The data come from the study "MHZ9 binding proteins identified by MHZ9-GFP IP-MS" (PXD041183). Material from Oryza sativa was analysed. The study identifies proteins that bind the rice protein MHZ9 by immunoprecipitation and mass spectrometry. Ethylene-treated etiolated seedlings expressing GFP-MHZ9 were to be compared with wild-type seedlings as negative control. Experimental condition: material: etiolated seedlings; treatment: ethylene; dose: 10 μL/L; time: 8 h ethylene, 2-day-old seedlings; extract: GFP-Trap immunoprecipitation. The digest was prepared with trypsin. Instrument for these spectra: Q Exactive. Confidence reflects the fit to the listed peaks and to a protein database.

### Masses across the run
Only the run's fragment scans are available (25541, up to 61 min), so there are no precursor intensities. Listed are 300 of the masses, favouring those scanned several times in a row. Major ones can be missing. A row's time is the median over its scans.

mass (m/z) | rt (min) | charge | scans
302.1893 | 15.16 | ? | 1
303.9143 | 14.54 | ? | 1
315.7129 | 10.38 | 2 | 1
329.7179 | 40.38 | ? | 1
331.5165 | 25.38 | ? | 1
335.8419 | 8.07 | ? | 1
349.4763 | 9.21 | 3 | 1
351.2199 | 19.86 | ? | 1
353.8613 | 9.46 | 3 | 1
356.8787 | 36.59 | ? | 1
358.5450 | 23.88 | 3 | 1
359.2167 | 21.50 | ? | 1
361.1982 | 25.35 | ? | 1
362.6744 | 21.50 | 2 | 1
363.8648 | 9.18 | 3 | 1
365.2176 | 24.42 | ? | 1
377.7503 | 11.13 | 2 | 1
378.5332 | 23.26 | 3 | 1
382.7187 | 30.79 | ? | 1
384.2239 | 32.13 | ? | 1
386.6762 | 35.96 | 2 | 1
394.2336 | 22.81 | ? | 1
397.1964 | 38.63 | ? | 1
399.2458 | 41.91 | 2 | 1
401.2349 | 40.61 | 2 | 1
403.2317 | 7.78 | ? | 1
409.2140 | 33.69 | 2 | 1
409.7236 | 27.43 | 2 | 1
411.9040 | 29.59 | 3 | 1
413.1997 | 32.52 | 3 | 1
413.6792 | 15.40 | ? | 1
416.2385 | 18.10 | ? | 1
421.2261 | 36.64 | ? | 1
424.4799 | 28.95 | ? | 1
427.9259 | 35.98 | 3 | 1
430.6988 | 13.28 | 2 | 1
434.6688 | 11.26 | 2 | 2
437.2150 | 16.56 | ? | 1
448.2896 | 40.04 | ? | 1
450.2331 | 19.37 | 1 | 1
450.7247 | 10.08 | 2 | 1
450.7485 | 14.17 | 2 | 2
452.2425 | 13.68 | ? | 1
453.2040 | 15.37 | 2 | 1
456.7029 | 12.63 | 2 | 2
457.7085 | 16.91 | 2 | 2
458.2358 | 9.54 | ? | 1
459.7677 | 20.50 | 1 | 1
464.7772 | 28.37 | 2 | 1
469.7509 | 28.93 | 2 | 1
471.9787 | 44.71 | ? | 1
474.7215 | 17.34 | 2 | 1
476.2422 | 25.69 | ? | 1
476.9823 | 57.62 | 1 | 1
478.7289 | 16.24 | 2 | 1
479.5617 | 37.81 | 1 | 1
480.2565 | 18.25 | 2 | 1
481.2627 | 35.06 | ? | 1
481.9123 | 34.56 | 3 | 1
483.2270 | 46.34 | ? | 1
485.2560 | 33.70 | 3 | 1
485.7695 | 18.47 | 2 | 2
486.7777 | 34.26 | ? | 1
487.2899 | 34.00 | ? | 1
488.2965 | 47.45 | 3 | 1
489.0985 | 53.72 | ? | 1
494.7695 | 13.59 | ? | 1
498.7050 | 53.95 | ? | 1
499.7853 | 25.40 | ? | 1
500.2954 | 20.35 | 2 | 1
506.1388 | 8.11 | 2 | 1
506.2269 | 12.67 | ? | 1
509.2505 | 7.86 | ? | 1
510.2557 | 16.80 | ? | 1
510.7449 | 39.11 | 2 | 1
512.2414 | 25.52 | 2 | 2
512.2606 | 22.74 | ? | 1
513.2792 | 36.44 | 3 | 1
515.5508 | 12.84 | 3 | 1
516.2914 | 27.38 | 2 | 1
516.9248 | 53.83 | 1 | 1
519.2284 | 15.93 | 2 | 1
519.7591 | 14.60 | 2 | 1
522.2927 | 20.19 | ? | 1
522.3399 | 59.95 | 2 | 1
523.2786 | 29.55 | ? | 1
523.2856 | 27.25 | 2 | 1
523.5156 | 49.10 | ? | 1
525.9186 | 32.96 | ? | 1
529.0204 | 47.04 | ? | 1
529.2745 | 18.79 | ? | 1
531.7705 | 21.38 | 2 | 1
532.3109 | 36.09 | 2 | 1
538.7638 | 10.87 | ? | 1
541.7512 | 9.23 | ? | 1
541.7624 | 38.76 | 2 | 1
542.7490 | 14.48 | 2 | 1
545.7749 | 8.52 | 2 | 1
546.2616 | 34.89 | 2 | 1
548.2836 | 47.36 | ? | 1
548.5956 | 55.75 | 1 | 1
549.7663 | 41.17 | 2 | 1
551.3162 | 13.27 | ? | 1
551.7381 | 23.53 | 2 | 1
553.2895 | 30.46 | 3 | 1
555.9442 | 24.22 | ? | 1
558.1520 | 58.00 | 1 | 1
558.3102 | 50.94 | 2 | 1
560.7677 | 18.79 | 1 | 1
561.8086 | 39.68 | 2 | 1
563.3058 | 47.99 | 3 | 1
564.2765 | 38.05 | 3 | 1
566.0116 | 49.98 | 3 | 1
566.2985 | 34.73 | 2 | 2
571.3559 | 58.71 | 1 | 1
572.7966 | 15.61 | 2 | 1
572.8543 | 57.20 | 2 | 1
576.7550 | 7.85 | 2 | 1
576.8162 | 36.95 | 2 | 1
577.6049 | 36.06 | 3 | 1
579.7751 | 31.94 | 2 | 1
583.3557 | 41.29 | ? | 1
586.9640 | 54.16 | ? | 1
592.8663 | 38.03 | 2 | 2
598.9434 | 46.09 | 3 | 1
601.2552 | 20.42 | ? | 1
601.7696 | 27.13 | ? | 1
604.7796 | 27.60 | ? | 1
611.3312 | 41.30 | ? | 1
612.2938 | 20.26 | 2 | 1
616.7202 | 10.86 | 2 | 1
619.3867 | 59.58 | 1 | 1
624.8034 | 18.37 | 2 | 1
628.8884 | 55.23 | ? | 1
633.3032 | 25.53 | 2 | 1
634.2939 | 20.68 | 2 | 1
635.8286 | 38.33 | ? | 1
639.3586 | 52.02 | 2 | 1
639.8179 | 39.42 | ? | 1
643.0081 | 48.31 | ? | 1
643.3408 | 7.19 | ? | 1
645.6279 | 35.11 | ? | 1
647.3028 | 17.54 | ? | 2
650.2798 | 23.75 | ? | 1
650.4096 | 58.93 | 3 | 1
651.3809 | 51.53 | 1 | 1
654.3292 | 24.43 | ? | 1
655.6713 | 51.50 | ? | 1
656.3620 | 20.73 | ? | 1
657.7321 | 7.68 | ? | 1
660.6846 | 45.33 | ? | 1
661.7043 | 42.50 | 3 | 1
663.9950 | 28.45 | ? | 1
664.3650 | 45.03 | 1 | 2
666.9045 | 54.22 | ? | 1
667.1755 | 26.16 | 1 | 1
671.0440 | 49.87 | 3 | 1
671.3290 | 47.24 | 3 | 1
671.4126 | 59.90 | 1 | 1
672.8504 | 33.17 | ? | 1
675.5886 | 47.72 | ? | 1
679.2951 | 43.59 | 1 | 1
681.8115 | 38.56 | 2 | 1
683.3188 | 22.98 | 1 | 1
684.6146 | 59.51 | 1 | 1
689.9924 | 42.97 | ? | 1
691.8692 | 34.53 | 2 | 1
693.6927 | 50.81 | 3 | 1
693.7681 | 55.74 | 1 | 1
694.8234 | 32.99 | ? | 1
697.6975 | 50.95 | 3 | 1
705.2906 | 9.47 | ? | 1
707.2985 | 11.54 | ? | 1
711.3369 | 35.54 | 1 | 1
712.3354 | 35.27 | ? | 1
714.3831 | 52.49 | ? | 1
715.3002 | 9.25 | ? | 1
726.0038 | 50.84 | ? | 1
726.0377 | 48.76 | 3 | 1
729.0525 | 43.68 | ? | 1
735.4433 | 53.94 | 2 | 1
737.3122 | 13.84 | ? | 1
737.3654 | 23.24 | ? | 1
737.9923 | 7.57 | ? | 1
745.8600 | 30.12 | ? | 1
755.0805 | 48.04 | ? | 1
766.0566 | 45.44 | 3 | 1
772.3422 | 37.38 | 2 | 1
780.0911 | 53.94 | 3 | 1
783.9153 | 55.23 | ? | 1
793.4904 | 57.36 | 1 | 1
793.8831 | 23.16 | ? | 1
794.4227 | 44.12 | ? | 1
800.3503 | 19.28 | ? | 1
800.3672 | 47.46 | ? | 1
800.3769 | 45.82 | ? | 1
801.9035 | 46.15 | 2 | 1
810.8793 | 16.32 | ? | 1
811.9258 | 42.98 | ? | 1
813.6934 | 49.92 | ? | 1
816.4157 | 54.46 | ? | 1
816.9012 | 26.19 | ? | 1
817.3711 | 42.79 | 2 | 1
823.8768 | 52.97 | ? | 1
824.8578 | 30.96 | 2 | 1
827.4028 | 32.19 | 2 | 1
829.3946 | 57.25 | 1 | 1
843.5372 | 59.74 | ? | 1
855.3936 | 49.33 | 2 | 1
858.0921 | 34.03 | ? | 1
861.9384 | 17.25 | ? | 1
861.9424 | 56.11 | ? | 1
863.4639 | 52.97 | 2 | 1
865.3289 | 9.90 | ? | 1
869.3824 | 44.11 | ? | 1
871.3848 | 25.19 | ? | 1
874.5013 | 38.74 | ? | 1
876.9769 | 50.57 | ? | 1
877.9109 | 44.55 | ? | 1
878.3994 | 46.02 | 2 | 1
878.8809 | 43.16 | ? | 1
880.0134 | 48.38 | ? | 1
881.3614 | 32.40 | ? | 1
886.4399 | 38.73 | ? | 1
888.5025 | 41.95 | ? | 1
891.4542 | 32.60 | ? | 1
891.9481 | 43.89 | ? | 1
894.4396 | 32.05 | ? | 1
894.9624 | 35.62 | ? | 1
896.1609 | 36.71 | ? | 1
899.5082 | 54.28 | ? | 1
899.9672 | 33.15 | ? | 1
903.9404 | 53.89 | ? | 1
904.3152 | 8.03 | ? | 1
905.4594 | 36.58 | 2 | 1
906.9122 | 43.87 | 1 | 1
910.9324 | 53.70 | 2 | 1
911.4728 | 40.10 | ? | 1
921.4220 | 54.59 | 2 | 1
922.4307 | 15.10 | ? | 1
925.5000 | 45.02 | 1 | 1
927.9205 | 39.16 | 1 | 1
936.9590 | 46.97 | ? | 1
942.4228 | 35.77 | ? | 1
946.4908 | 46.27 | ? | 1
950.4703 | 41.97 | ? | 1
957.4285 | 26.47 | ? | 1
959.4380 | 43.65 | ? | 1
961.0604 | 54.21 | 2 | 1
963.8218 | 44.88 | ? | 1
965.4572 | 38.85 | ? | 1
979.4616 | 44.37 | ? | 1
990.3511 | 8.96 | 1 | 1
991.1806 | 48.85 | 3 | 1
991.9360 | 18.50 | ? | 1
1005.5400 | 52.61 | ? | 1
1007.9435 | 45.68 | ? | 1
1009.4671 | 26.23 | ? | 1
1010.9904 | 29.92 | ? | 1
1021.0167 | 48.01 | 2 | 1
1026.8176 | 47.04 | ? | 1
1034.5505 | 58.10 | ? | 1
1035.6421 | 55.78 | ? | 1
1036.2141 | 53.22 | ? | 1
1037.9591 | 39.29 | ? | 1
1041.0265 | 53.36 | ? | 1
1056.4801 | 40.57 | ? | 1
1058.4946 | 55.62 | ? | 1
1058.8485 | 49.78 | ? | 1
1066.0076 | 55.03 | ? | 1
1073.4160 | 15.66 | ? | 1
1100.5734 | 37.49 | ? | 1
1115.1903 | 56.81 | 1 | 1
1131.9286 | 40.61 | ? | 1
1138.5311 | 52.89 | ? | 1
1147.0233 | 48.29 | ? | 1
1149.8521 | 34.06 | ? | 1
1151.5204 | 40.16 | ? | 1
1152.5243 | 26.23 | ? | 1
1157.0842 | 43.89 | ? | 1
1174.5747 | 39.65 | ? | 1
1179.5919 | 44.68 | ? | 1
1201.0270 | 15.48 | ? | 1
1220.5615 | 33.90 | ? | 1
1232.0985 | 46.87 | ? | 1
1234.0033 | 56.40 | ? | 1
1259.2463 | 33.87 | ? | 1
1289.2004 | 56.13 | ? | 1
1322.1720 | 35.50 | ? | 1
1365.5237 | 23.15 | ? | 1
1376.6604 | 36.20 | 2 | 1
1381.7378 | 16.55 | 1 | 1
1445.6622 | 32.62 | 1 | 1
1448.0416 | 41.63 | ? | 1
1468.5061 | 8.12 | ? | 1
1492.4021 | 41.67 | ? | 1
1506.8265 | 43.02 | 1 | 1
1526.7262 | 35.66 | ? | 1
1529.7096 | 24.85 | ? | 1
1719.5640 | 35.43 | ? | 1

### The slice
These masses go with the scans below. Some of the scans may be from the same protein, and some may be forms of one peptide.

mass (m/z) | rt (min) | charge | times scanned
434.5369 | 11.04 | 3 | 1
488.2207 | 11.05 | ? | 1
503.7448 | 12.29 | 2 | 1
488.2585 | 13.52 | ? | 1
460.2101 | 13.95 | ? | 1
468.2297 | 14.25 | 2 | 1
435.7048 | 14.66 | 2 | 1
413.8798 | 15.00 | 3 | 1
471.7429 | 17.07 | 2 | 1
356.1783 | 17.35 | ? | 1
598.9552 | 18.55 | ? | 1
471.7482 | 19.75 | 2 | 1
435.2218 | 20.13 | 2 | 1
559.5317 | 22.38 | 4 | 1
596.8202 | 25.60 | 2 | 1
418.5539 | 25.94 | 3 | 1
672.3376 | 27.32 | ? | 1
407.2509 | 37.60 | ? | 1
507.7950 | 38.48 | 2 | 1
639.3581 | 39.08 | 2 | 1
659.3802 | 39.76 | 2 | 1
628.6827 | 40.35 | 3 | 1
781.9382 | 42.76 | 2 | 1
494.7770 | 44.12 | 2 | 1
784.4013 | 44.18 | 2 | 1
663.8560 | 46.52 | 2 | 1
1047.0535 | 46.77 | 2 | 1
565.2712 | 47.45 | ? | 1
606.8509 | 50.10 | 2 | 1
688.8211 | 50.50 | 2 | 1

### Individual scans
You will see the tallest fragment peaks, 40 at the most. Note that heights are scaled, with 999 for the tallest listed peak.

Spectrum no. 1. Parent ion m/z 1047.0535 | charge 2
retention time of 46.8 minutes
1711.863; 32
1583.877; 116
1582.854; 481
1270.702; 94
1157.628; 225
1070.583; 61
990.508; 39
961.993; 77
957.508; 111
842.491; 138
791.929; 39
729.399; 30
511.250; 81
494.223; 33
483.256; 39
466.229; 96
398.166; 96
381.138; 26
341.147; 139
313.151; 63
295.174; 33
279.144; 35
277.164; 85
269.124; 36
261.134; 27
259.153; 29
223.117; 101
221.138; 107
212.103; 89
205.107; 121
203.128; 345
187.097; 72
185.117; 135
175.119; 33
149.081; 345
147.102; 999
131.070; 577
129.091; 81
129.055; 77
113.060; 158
Proposed peptide: IGPNEPSQLSIDLNAQGLAR - 99%
Source protein: Fructose-bisphosphate aldolase 3, cytoplasmic (FBA3, Q5N725)
What each peak is:
y1 +R: 175.119
y7: 729.399
y8 +L: 842.491
y9 +D: 957.508
y10 +I: 1070.583
y11 +S: 1157.628
y12 +L: 1270.702
y15 +PSQ: 1582.854
y15++: 791.929
y18++ +PNE: 961.993
y19++ +G: 990.508
b5: 511.250
b5-NH3: 494.223
a5: 483.256
GPN internal: 269.124
PSQ internal: 313.151
PNE internal: 341.147
GPNE internal: 398.166

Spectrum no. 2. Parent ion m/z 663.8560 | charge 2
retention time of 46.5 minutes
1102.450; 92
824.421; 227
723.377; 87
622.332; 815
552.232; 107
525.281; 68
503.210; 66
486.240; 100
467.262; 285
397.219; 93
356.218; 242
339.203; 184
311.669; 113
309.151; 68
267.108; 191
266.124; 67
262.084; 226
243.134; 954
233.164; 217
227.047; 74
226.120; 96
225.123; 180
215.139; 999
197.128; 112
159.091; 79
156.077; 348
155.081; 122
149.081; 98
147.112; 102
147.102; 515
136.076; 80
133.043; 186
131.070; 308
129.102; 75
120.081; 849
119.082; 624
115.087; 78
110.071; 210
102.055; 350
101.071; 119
Proposed peptide: ELLFTTPGALQH - 99%
Source protein: Fructose-bisphosphate aldolase 3, cytoplasmic (FBA3, Q5N725)
What each peak is:
y1 +H: 156.077
y3 +LQ: 397.219
y5 +GA: 525.281
y6 +P: 622.332
y6++: 311.669
y7 +T: 723.377
y8 +T: 824.421
b2 +EL: 243.134
b3 +L: 356.218
y2-H2O: 266.124
y2-NH3: 267.108
b2-H2O: 225.123
a1: 102.055
a2: 215.139
PG internal: 155.081
PGA internal: 226.120
PGAL internal: 339.203
PGALQ internal: 467.262
Q immonium: 101.071
H immonium: 110.071
F immonium: 120.081

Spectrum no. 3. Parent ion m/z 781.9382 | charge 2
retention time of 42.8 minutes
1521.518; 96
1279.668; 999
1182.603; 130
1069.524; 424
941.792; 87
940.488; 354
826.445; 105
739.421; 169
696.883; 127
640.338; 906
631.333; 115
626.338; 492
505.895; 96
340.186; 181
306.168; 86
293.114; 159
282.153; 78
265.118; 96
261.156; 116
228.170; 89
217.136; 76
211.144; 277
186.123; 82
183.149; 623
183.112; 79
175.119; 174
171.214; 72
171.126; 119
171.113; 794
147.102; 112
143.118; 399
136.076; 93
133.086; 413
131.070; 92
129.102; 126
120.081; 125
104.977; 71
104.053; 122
Proposed peptide: AVLPLENSLGGSIHR - 99%
Source protein: Arogenate dehydratase (LOC_Os03g17730, Q10N17)
What each peak is:
y1 +R: 175.119
y6: 626.338
y7 +L: 739.421
y8 +S: 826.445
y9 +N: 940.488
y10 +E: 1069.524
y11 +L: 1182.603
y12 +P: 1279.668
y12++: 640.338
y13++ +L: 696.883
b2 +AV: 171.113
y12-H2O++: 631.333
a2: 143.118
LP-CO internal: 183.149
LP internal: 211.144
PLE internal: 340.186

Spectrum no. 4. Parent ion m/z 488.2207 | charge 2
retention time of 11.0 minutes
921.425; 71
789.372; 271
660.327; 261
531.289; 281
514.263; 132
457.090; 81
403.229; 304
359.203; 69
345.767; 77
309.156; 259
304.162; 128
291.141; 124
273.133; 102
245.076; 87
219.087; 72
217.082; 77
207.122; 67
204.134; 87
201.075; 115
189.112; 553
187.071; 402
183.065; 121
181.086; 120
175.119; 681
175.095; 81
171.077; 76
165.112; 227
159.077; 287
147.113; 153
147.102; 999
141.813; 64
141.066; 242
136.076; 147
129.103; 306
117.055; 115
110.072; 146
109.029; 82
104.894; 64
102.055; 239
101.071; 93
Proposed peptide: ADEEQVER - 95%
Source protein: Eukaryotic translation initiation factor 2 subunit beta (Os03g0333300, A0A8J8Y2P5)
What each peak is:
y1 +R: 175.119
y2 +E: 304.162
y3 +V: 403.229
y4 +Q: 531.289
y5 +E: 660.327
y6 +E: 789.372
b2 +AD: 187.071
y4-NH3: 514.263
a2: 159.077
Q immonium: 101.071
E immonium: 102.055

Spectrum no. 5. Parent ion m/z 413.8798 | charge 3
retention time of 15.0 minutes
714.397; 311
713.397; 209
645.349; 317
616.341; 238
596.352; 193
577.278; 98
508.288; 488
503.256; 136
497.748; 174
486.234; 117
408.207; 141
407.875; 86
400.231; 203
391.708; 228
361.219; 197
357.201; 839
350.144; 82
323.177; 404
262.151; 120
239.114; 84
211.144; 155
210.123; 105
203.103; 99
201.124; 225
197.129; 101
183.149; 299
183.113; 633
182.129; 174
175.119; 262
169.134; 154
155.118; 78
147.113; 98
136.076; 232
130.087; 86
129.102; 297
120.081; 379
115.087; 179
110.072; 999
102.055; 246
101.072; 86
Proposed peptide: QVETHHFVSR - 99%
Source protein: Uncharacterized protein (OsJ_03454, A2ZXU1)
What each peak is:
y1 +R: 175.119
y2 +S: 262.151
y3 +V: 361.219
y4 +F: 508.288
y5 +H: 645.349
y5++: 323.177
y6++ +H: 391.708
y8-H2O++: 497.748
b2-H2O: 210.123
b5-H2O: 577.278
a1: 101.072
p-H2O+++: 407.875
p-NH3+++: 408.207
TH internal: 239.114
E immonium: 102.055
H immonium: 110.072
F immonium: 120.081

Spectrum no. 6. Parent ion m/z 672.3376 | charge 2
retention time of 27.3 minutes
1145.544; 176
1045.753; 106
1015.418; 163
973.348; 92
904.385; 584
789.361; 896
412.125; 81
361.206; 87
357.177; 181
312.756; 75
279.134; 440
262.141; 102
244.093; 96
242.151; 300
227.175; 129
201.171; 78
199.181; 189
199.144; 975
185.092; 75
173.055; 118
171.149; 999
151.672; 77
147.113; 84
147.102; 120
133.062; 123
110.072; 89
Proposed peptide: VVIQDPSDEVDK - 99%
Source protein: Eukaryotic translation initiation factor 2 subunit beta (Os03g0333300, A0A8J8Y2P5)
What each peak is:
y1 +K: 147.113
y2 +D: 262.141
y3 +V: 361.206
y7: 789.361
y8 +D: 904.385
y10 +IQ: 1145.544
b2 +VV: 199.144
y9-NH3: 1015.418
a2: 171.149
PS internal: 185.092
IQ internal: 242.151
QD internal: 244.093
IQD internal: 357.177

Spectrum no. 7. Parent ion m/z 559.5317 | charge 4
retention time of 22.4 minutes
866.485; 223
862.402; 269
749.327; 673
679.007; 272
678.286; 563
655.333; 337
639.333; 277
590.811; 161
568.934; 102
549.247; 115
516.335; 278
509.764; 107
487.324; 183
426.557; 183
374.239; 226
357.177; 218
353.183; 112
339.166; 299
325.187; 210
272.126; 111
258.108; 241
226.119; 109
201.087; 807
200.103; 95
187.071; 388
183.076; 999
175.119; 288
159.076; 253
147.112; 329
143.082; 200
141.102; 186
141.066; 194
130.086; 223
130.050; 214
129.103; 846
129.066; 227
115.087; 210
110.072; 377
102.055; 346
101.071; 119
Proposed peptide: [Acetyl]-SAAGEEDKKPAGGEGGGAHINLK - 90%
Source protein: Small ubiquitin-related modifier 1 (SUMO1, P55857)
What each peak is:
y1 +K: 147.112
y3 +NL: 374.239
y4 +I: 487.324
y9: 866.485
y13++: 590.811
y14++ +P: 639.333
y14+++: 426.557
y20+++: 655.333
y21+++ +A: 679.007
b1 +[Acetyl]-S: 130.050
b2 +A: 201.087
b3 +A: 272.126
y1-H2O: 129.103
y1-NH3: 130.086
b2-H2O: 183.076
a1: 102.055
AG-CO internal: 101.071
AA-CO internal: 115.087
AG internal: 129.066
AA internal: 143.082
GE-CO internal: 159.076
GE internal: 187.071
AAG internal: 200.103
PAG internal: 226.119
AGE internal: 258.108
H immonium: 110.072

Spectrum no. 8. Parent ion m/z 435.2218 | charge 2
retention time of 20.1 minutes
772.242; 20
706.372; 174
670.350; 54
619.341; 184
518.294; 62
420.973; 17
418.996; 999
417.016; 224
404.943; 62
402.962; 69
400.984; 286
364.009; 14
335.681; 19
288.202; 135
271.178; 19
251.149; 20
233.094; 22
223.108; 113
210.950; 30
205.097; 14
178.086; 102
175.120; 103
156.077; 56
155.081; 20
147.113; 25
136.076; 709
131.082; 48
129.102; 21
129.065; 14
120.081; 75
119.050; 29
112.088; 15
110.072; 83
Proposed peptide: YSTTELR - 90%
Source protein: Uncharacterized protein (OsJ_03454, A2ZXU1)
What each peak is:
y1 +R: 175.120
y2 +L: 288.202
y4 +TE: 518.294
y5 +T: 619.341
y6 +S: 706.372
y2-NH3: 271.178
b2-H2O: 233.094
a2: 223.108
R-NH3 immonium: 112.088
Y immonium: 136.076

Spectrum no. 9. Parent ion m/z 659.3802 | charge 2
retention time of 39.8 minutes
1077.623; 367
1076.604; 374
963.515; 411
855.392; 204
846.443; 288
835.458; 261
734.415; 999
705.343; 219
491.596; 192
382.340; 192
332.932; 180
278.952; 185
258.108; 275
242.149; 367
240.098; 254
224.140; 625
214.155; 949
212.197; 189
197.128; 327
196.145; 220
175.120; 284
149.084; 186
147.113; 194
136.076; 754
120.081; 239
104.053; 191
Proposed peptide: QLLQTPTYVVR - 99%
Source protein: Nucleoid DNA-binding-like protein (P0047B07.135, Q69RI9)
What each peak is:
y1 +R: 175.120
y6: 734.415
y7 +T: 835.458
y8 +Q: 963.515
y9 +L: 1076.604
b2 +QL: 242.149
b2-H2O: 224.140
a2: 214.155
Y immonium: 136.076

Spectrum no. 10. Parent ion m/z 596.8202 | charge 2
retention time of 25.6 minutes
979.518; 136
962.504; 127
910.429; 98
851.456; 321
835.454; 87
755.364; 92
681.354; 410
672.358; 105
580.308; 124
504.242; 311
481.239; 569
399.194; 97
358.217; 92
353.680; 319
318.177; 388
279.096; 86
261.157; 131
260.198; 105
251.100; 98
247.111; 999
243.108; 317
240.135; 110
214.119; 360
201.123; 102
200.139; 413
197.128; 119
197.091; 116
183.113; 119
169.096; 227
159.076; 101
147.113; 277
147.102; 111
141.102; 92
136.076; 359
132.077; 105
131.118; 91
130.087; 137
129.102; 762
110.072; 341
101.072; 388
Proposed peptide: VNQGLTVYGNK - 99%
Source protein: Glucose-6-phosphate isomerase (Os09g0465600, Q0J136)
What each peak is:
y1 +K: 147.113
y2 +N: 261.157
y3 +G: 318.177
y4 +Y: 481.239
y5 +V: 580.308
y6 +T: 681.354
y8 +GL: 851.456
y9 +Q: 979.518
b2 +VN: 214.119
b4 +QG: 399.194
y1-H2O: 129.102
y1-NH3: 130.087
b2-NH3: 197.091
Q immonium: 101.072
Y immonium: 136.076

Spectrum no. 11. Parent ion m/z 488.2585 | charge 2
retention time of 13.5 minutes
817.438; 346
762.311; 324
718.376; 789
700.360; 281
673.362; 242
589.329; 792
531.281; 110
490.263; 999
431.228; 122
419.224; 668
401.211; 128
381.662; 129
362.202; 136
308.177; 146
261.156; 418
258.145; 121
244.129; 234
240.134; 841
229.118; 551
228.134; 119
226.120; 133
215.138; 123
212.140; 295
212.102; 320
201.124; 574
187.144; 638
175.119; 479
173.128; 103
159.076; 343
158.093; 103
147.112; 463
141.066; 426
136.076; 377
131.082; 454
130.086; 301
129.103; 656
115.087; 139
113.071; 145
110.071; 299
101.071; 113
Proposed peptide: GTVEVAGTNK - 99%
Source protein: Fructose-bisphosphate aldolase 3, cytoplasmic (FBA3, Q5N725)
What each peak is:
y1 +K: 147.112
y2 +N: 261.156
y3 +T: 362.202
y4 +G: 419.224
y5 +A: 490.263
y6 +V: 589.329
y7 +E: 718.376
y8 +V: 817.438
b2 +GT: 159.076
b3 +V: 258.145
y1-H2O: 129.103
y1-NH3: 130.086
y2-NH3: 244.129
y4-H2O: 401.211
y7-H2O: 700.360
b2-H2O: 141.066
b3-H2O: 240.134
a2: 131.082
TV-CO internal: 173.128
TV internal: 201.124
VAG internal: 228.134
VE internal: 229.118

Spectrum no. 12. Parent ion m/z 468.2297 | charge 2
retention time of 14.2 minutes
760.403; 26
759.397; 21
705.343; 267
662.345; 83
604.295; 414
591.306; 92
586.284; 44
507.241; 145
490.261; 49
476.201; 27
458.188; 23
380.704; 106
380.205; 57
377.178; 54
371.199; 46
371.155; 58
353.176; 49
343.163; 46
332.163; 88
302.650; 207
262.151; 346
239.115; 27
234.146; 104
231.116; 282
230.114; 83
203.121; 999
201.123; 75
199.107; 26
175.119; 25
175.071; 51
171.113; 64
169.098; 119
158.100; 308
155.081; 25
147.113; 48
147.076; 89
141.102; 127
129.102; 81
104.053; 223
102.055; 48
Proposed peptide: MVTPGSESK - 99%
Source protein: Fructose-bisphosphate aldolase 3, cytoplasmic (FBA3, Q5N725)
What each peak is:
y1 +K: 147.113
y2 +S: 234.146
y5 +GSE: 507.241
y6 +P: 604.295
y6++: 302.650
y7 +T: 705.343
y7++: 353.176
b2 +MV: 231.116
b3 +T: 332.163
y1-H2O: 129.102
y6-H2O: 586.284
a2: 203.121
PG internal: 155.081
TP-CO internal: 171.113
TP internal: 199.107
VT internal: 201.123
TPGS internal: 343.163
PGSE internal: 371.155
PGSES internal: 458.188
E immonium: 102.055
M immonium: 104.053

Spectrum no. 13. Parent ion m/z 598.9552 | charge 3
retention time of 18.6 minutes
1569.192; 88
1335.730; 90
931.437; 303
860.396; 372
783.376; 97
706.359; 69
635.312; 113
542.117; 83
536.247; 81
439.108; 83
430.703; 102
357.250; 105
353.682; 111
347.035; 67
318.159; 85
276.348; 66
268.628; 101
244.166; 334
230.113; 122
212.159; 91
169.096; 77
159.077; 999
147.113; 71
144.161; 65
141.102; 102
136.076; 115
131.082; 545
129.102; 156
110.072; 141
Proposed peptide: SAAPAETHVAPSEDSTPK - 90%
Source protein: dihydrolipoyllysine-residue succinyltransferase (Os04g0394200, A3ATC6)
What each peak is:
y1 +K: 147.113
y2 +P: 244.166
y8: 860.396
y8++: 430.703
y9 +A: 931.437
y15++: 783.376
b2 +SA: 159.077
b3 +A: 230.113
y1-H2O: 129.102
a2: 131.082
AP-CO internal: 141.102
AP internal: 169.096
PAETH internal: 536.247
PAETHV internal: 635.312
H immonium: 110.072

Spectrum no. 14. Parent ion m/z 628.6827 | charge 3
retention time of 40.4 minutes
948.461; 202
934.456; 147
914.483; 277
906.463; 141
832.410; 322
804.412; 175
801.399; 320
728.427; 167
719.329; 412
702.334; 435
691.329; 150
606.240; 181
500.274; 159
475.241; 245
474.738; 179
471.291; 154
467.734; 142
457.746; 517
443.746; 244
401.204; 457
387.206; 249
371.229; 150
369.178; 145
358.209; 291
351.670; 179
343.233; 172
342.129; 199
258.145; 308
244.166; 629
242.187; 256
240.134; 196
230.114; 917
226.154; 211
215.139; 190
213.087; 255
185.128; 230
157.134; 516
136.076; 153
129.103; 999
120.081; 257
Proposed peptide: ALNEHHVLLEGSLLKPN - 99%
Source protein: Fructose-bisphosphate aldolase 3, cytoplasmic (FBA3, Q5N725)
What each peak is:
y2 +PN: 230.114
y3 +K: 358.209
y4 +L: 471.291
y7 +GSL: 728.427
b2 +AL: 185.128
b6: 702.334
b6++: 351.670
b7 +V: 801.399
b7++: 401.204
b8 +L: 914.483
b8++: 457.746
y2-NH3: 213.087
a2: 157.134
KP internal: 226.154
GSL-H2O internal: 240.134
LK internal: 242.187
GSL internal: 258.145
GSLL internal: 371.229

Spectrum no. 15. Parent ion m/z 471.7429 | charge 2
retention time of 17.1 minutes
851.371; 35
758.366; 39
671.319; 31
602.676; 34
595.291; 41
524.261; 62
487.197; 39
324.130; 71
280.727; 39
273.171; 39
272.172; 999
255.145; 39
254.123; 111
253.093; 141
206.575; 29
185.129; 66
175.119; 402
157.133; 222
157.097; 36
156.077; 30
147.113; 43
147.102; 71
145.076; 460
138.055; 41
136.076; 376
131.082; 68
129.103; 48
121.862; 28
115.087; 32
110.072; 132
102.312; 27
Proposed peptide: ALYAHDPR - 98%
Source protein: Uncharacterized protein (OsJ_03454, A2ZXU1)
What each peak is:
y1 +R: 175.119
y2 +P: 272.172
y4 +HD: 524.261
y5 +A: 595.291
y6 +Y: 758.366
b2 +AL: 185.129
b6: 671.319
y2-NH3: 255.145
y4-NH3++: 254.123
a2: 157.133
HD internal: 253.093
AHD internal: 324.130
YAHD internal: 487.197
H immonium: 110.072
Y immonium: 136.076

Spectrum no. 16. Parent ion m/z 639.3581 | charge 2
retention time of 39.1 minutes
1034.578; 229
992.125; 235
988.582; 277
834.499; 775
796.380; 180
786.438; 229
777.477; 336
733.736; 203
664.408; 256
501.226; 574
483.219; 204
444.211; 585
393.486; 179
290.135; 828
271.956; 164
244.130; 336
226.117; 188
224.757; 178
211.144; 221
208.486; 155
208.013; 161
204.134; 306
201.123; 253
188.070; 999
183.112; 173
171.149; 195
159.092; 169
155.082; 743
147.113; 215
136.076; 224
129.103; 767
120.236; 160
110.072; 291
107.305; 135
Proposed peptide: KDPPLLLGPGPSS - 90%
Source protein: Armadillo/beta-catenin-like repeat family protein, expressed (LOC_Os03g60780, Q852A6)
What each peak is:
y3 +PSS: 290.135
y5 +PG: 444.211
y6 +G: 501.226
y11: 1034.578
b2 +KD: 244.130
b6: 664.408
b7 +L: 777.477
b8 +G: 834.499
b10 +PG: 988.582
y6-H2O: 483.219
b2-H2O: 226.117
GP internal: 155.082
PL internal: 211.144

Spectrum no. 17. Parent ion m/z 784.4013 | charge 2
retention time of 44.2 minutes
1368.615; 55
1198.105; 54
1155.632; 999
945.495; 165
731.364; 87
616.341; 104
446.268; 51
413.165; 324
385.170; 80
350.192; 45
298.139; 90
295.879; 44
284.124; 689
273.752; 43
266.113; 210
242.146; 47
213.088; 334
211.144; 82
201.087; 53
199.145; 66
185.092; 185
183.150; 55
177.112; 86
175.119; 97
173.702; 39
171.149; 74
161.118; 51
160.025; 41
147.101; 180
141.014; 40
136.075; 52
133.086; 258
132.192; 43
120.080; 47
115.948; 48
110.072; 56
Proposed peptide: DPAEPLTLDQIAER - 99%
Source protein: Glucose-6-phosphate isomerase (Os09g0465600, Q0J136)
What each peak is:
y1 +R: 175.119
y5: 616.341
y6 +D: 731.364
y8 +TL: 945.495
y10 +PL: 1155.632
b2 +DP: 213.088
b3 +A: 284.124
b4 +E: 413.165
b3-H2O: 266.113
a2: 185.092
a4: 385.170
PL-CO internal: 183.150
AE internal: 201.087
PL internal: 211.144
PAE internal: 298.139

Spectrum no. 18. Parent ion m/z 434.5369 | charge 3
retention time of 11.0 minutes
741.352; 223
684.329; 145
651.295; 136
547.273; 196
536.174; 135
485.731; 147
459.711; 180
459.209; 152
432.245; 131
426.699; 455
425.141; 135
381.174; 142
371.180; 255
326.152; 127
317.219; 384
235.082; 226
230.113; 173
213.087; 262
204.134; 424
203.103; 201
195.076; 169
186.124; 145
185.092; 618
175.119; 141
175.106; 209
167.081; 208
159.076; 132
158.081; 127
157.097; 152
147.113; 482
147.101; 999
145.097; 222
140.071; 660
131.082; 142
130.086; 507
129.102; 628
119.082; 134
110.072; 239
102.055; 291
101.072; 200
Proposed peptide: ETTTQGHDDLGK - 99%
Source protein: Fructose-bisphosphate aldolase 3, cytoplasmic (FBA3, Q5N725) (or a close relative)
What each peak is:
y1 +K: 147.113
y2 +G: 204.134
y3 +L: 317.219
y4 +D: 432.245
y5 +D: 547.273
y6 +H: 684.329
y7 +G: 741.352
y7++: 371.180
y9++ +TQ: 485.731
y1-H2O: 129.102
y1-NH3: 130.086
y2-H2O: 186.124
y8-NH3++: 426.699
b2-H2O: 213.087
a1: 102.055
a2: 203.103
TQ internal: 230.113
GHDD internal: 425.141
Q immonium: 101.072
H immonium: 110.072

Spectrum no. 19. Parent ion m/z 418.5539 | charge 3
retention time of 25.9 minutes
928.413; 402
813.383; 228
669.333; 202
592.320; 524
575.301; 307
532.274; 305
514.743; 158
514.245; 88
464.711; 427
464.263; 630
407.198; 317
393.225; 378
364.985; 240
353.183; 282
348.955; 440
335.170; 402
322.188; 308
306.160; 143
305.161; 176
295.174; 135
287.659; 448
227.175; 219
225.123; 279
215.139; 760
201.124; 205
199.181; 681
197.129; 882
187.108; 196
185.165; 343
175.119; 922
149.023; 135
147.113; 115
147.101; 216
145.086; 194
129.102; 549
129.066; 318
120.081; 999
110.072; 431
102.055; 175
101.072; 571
Proposed peptide: ILVDGSHDIER - 99%
Source protein: Fructose-bisphosphate aldolase 3, cytoplasmic (FBA3, Q5N725)
What each peak is:
y1 +R: 175.119
y4 +DIE: 532.274
y5 +H: 669.333
y5++: 335.170
y7 +GS: 813.383
y7++: 407.198
y8 +D: 928.413
y8++: 464.711
y9++ +V: 514.245
b2 +IL: 227.175
a2: 199.181
E immonium: 102.055
H immonium: 110.072

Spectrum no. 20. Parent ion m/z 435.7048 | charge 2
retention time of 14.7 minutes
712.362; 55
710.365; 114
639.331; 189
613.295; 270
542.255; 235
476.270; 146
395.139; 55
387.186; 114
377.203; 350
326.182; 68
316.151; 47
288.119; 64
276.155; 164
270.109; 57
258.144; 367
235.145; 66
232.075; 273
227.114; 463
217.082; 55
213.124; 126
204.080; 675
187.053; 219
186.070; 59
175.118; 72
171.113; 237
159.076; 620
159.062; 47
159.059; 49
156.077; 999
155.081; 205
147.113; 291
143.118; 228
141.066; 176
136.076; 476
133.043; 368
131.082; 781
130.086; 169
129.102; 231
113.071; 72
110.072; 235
Proposed peptide: C[Carbamidomethyl]AYVTEK - 99%
Source protein: Fructose-bisphosphate aldolase 3, cytoplasmic (FBA3, Q5N725)
What each peak is:
y1 +K: 147.113
y2 +E: 276.155
y3 +T: 377.203
y4 +V: 476.270
y5 +Y: 639.331
y6 +A: 710.365
b2 +C[Carbamidomethyl]A: 232.075
b3 +Y: 395.139
y1-H2O: 129.102
y1-NH3: 130.086
y2-H2O: 258.144
a1: 133.043
a2: 204.080
Y immonium: 136.076

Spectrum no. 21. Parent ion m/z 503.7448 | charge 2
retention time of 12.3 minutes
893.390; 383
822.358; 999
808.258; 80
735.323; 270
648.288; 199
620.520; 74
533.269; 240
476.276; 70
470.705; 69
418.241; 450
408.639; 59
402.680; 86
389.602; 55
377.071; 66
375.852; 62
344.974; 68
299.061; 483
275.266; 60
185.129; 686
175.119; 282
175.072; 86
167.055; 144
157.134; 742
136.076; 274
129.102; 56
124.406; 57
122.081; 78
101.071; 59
Proposed peptide: LASSDDSGVR - 99%
Source protein: Armadillo/beta-catenin-like repeat family protein, expressed (LOC_Os03g60780, Q852A6)
What each peak is:
y1 +R: 175.119
y4 +SGV: 418.241
y5 +D: 533.269
y6 +D: 648.288
y7 +S: 735.323
y8 +S: 822.358
y9 +A: 893.390
b2 +LA: 185.129
y8-H2O++: 402.680
a2: 157.134
SS internal: 175.072

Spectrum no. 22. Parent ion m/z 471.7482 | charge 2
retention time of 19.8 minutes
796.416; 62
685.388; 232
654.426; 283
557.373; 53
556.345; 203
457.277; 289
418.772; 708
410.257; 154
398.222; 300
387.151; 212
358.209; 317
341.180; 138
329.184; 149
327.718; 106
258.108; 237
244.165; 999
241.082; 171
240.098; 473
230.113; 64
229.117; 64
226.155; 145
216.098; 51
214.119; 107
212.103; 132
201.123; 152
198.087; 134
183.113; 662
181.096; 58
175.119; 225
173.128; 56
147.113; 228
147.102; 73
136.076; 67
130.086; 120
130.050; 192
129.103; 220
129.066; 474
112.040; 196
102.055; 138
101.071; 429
Proposed peptide: [Acetyl]-SQEVVNPK - 99%
Source protein: Os03g0241200 protein (Os03g0241200, A0A8J8Y351)
What each peak is:
y1 +K: 147.113
y2 +P: 244.165
y3 +N: 358.209
y4 +V: 457.277
y5 +V: 556.345
y6 +E: 685.388
b1 +[Acetyl]-S: 130.050
b2 +Q: 258.108
b3 +E: 387.151
y1-H2O: 129.103
y1-NH3: 130.086
y2-H2O: 226.155
y3-NH3: 341.180
y7-NH3: 796.416
y7-H2O++: 398.222
b2-H2O: 240.098
b2-NH3: 241.082
a1: 102.055
a2: 230.113
EV-CO internal: 201.123
NP internal: 212.103
VN internal: 214.119
EV internal: 229.117
Q immonium: 101.071

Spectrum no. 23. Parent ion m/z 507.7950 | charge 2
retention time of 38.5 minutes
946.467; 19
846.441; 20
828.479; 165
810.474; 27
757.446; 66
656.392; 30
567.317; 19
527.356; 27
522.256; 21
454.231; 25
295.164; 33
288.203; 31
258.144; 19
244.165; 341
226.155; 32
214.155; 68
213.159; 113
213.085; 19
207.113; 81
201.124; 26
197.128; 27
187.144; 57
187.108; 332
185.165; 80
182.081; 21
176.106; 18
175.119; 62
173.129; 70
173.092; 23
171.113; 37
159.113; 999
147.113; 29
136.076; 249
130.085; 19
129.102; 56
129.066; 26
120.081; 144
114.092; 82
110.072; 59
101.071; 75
Proposed peptide: SVATELGLPK - 99%
Source protein: Armadillo/beta-catenin-like repeat family protein, expressed (LOC_Os03g60780, Q852A6)
What each peak is:
y1 +K: 147.113
y2 +P: 244.165
y5 +LGL: 527.356
y6 +E: 656.392
y7 +T: 757.446
y8 +A: 828.479
b2 +SV: 187.108
b3 +A: 258.144
y1-H2O: 129.102
y1-NH3: 130.085
y2-H2O: 226.155
y8-H2O: 810.474
a2: 159.113
VA internal: 171.113
AT internal: 173.092

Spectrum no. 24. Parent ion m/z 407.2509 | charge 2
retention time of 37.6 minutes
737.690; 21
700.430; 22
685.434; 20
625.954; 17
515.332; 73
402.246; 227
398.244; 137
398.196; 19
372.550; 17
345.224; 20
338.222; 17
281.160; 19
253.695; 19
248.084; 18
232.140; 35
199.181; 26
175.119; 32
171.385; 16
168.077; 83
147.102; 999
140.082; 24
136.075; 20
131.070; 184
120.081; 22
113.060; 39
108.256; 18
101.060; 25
Proposed peptide: QGLLGLGR - 99%
Source protein: Nucleoid DNA-binding-like protein (P0047B07.135, Q69RI9)
What each peak is:
y1 +R: 175.119
y2 +G: 232.140
y3 +L: 345.224
y4 +G: 402.246
y5 +L: 515.332
y7 +GL: 685.434
b2-H2O: 168.077
b3-H2O: 281.160
p-H2O++: 398.244

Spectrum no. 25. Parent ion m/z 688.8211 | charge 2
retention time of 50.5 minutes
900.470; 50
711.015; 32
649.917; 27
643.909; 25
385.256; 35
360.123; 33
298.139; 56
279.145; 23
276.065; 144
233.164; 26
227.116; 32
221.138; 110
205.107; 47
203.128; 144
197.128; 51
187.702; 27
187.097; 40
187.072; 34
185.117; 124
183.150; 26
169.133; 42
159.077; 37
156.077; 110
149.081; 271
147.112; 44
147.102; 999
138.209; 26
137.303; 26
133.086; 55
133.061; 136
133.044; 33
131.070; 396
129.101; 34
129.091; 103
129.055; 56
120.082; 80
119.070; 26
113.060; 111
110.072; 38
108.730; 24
Proposed peptide: no peptide assigned

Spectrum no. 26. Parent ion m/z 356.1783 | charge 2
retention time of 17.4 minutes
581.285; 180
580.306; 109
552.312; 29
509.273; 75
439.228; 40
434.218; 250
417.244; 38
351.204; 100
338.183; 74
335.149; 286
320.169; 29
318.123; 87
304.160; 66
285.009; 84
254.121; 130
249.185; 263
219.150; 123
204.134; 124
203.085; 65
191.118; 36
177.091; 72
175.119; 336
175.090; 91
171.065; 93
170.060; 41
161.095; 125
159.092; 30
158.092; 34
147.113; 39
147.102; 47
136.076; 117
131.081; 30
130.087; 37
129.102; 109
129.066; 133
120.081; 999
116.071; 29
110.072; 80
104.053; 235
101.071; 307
Proposed peptide: MAGTFGK - 98%
Source protein: Uncharacterized protein (OsJ_03454, A2ZXU1)
What each peak is:
y1 +K: 147.113
y2 +G: 204.134
y3 +F: 351.204
y5 +GT: 509.273
y6 +A: 580.306
b2 +MA: 203.085
y1-H2O: 129.102
y1-NH3: 130.087
a2: 175.090
M immonium: 104.053
F immonium: 120.081

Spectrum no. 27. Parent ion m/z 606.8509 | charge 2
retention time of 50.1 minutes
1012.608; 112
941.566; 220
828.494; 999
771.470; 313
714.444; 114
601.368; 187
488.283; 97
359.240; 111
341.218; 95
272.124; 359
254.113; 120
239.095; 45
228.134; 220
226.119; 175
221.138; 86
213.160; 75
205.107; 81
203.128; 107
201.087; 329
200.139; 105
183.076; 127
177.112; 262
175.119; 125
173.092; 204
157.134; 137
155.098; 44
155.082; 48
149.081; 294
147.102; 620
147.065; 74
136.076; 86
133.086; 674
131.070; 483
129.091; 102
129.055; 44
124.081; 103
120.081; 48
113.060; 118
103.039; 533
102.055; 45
Proposed peptide: EAALGGLLELAR - 99%
Source protein: Armadillo/beta-catenin-like repeat family protein, expressed (LOC_Os03g60780, Q852A6)
What each peak is:
y1 +R: 175.119
y3 +LA: 359.240
y4 +E: 488.283
y5 +L: 601.368
y6 +L: 714.444
y7 +G: 771.470
y8 +G: 828.494
y10 +AL: 1012.608
b2 +EA: 201.087
b3 +A: 272.124
b2-H2O: 183.076
b3-H2O: 254.113
a1: 102.055
a2: 173.092
LGG internal: 228.134
LGGL internal: 341.218

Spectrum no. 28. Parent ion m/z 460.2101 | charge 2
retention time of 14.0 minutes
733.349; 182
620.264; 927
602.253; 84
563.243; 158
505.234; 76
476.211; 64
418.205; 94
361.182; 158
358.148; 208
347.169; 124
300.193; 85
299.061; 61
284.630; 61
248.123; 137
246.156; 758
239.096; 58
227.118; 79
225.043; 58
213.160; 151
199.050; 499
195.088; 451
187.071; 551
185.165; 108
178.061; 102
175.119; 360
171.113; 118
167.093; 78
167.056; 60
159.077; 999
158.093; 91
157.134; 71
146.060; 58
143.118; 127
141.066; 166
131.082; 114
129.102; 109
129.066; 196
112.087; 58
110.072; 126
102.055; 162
Proposed peptide: DALGSDDAR - 99%
Source protein: Armadillo/beta-catenin-like repeat family protein, expressed (LOC_Os03g60780, Q852A6)
What each peak is:
y1 +R: 175.119
y2 +A: 246.156
y3 +D: 361.182
y4 +D: 476.211
y5 +S: 563.243
y6 +G: 620.264
y7 +L: 733.349
b2 +DA: 187.071
y1-NH3: 158.093
y6-H2O: 602.253
a2: 159.077
LG-CO internal: 143.118
LG internal: 171.113
R-NH3 immonium: 112.087

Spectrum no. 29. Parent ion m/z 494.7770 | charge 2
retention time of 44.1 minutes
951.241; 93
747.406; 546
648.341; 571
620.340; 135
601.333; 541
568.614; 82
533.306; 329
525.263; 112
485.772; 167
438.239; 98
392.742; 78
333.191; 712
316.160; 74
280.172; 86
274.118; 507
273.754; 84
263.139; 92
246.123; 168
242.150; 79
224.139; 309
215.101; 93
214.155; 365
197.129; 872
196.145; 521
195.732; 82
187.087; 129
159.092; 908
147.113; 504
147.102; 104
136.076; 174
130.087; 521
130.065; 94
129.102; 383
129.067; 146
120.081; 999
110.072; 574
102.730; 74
Proposed peptide: QLVDSLWK - 99%
Source protein: Armadillo/beta-catenin-like repeat family protein, expressed (LOC_Os03g60780, Q852A6)
What each peak is:
y1 +K: 147.113
y2 +W: 333.191
y4 +SL: 533.306
y5 +D: 648.341
y6 +V: 747.406
b2 +QL: 242.150
y1-H2O: 129.102
y1-NH3: 130.087
y2-NH3: 316.160
b2-H2O: 224.139
b4-H2O: 438.239
b5-H2O: 525.263
a2: 214.155
p-H2O++: 485.772
VD internal: 215.101
W immonium: 159.092

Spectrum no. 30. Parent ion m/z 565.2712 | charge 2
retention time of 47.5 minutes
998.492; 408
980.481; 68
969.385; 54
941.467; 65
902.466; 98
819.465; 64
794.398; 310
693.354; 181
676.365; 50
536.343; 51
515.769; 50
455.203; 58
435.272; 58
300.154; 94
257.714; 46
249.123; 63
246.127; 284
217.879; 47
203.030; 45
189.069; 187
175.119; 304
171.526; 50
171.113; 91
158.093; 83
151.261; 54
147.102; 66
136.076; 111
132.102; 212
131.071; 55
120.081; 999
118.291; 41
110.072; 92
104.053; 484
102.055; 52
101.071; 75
Proposed peptide: MGFTEEFLR - 99%
Source protein: Glucose-6-phosphate isomerase (Os09g0465600, Q0J136)
What each peak is:
y1 +R: 175.119
y3 +FL: 435.272
y5 +EE: 693.354
y6 +T: 794.398
y7 +F: 941.467
y8 +G: 998.492
b2 +MG: 189.069
y1-NH3: 158.093
y8-H2O: 980.481
FT internal: 249.123
E immonium: 102.055
M immonium: 104.053
F immonium: 120.081

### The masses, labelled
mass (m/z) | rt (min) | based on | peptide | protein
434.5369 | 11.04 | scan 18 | ETTTQGHDDLGK | FBA3 (or a close relative)
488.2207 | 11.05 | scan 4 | ADEEQVER | Eukaryotic translation initiation factor 2 subunit beta (A0A8J8Y2P5)
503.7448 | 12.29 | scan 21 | LASSDDSGVR | Armadillo/beta-catenin-like repeat family protein, expressed (Q852A6)
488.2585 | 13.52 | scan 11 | GTVEVAGTNK | FBA3
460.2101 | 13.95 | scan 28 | DALGSDDAR | Armadillo/beta-catenin-like repeat family protein, expressed (Q852A6)
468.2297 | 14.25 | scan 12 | MVTPGSESK | FBA3
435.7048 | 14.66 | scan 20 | C[Carbamidomethyl]AYVTEK | FBA3
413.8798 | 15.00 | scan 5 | QVETHHFVSR | Uncharacterized protein (A2ZXU1)
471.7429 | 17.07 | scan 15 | ALYAHDPR | Uncharacterized protein (A2ZXU1)
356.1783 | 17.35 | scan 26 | MAGTFGK | Uncharacterized protein (A2ZXU1)
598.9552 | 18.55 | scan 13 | SAAPAETHVAPSEDSTPK | dihydrolipoyllysine-residue succinyltransferase (A3ATC6)
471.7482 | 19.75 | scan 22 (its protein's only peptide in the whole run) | [Acetyl]-SQEVVNPK | Os03g0241200 protein (A0A8J8Y351) (rests on one peptide)
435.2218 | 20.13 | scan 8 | YSTTELR | Uncharacterized protein (A2ZXU1)
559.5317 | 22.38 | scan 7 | [Acetyl]-SAAGEEDKKPAGGEGGGAHINLK | SUMO1
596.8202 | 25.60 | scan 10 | VNQGLTVYGNK | Glucose-6-phosphate isomerase (Q0J136)
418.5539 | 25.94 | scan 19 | ILVDGSHDIER | FBA3
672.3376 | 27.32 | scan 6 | VVIQDPSDEVDK | Eukaryotic translation initiation factor 2 subunit beta (A0A8J8Y2P5)
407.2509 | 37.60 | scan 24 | QGLLGLGR | Nucleoid DNA-binding-like protein (Q69RI9)
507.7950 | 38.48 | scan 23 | SVATELGLPK | Armadillo/beta-catenin-like repeat family protein, expressed (Q852A6)
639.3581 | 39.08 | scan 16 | KDPPLLLGPGPSS | Armadillo/beta-catenin-like repeat family protein, expressed (Q852A6)
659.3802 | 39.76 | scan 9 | QLLQTPTYVVR | Nucleoid DNA-binding-like protein (Q69RI9)
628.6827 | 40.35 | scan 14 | ALNEHHVLLEGSLLKPN | FBA3
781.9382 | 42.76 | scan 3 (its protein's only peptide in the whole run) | AVLPLENSLGGSIHR | Arogenate dehydratase (Q10N17) (rests on one peptide)
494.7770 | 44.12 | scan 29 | QLVDSLWK | Armadillo/beta-catenin-like repeat family protein, expressed (Q852A6)
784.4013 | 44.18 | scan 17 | DPAEPLTLDQIAER | Glucose-6-phosphate isomerase (Q0J136)
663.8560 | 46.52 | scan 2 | ELLFTTPGALQH | FBA3
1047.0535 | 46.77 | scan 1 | IGPNEPSQLSIDLNAQGLAR | FBA3
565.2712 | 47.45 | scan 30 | MGFTEEFLR | Glucose-6-phosphate isomerase (Q0J136)
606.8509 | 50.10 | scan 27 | EAALGGLLELAR | Armadillo/beta-catenin-like repeat family protein, expressed (Q852A6)
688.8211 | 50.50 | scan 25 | unknown | -

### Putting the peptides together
- Scans 1, 2, 11, 12, 14, 18, 19 and 20: 8 peptides of Fructose-bisphosphate aldolase 3, cytoplasmic (FBA3, Q5N725). These scans cover residues 57-68, 107-128, 149-168, 186-203 and 211-236 of its 358 residues. 1 of the peptides could also come from a close relative.
- Scans 4 and 6: 2 peptides of Eukaryotic translation initiation factor 2 subunit beta (Os03g0333300, A0A8J8Y2P5). These scans cover residues 2-9 and 30-41 of its 270 residues.
- Scans 5, 8, 15 and 26: 4 peptides of Uncharacterized protein (OsJ_03454, A2ZXU1). These scans cover residues 141-148, 150-159, 231-237 and 283-289 of its 332 residues.
- Scans 9 and 24: 2 peptides of Nucleoid DNA-binding-like protein (P0047B07.135, Q69RI9). These scans cover residues 100-110 and 226-233 of its 449 residues.
- Scans 10, 17 and 30: 3 peptides of Glucose-6-phosphate isomerase (Os09g0465600, Q0J136). These scans cover residues 107-115, 415-425 and 560-573 of its 625 residues.
- Scans 16, 21, 23, 27, 28 and 29: 6 peptides of Armadillo/beta-catenin-like repeat family protein, expressed (LOC_Os03g60780, Q852A6). These scans cover residues 193-201, 222-231, 236-257, 300-307 and 367-379 of its 379 residues.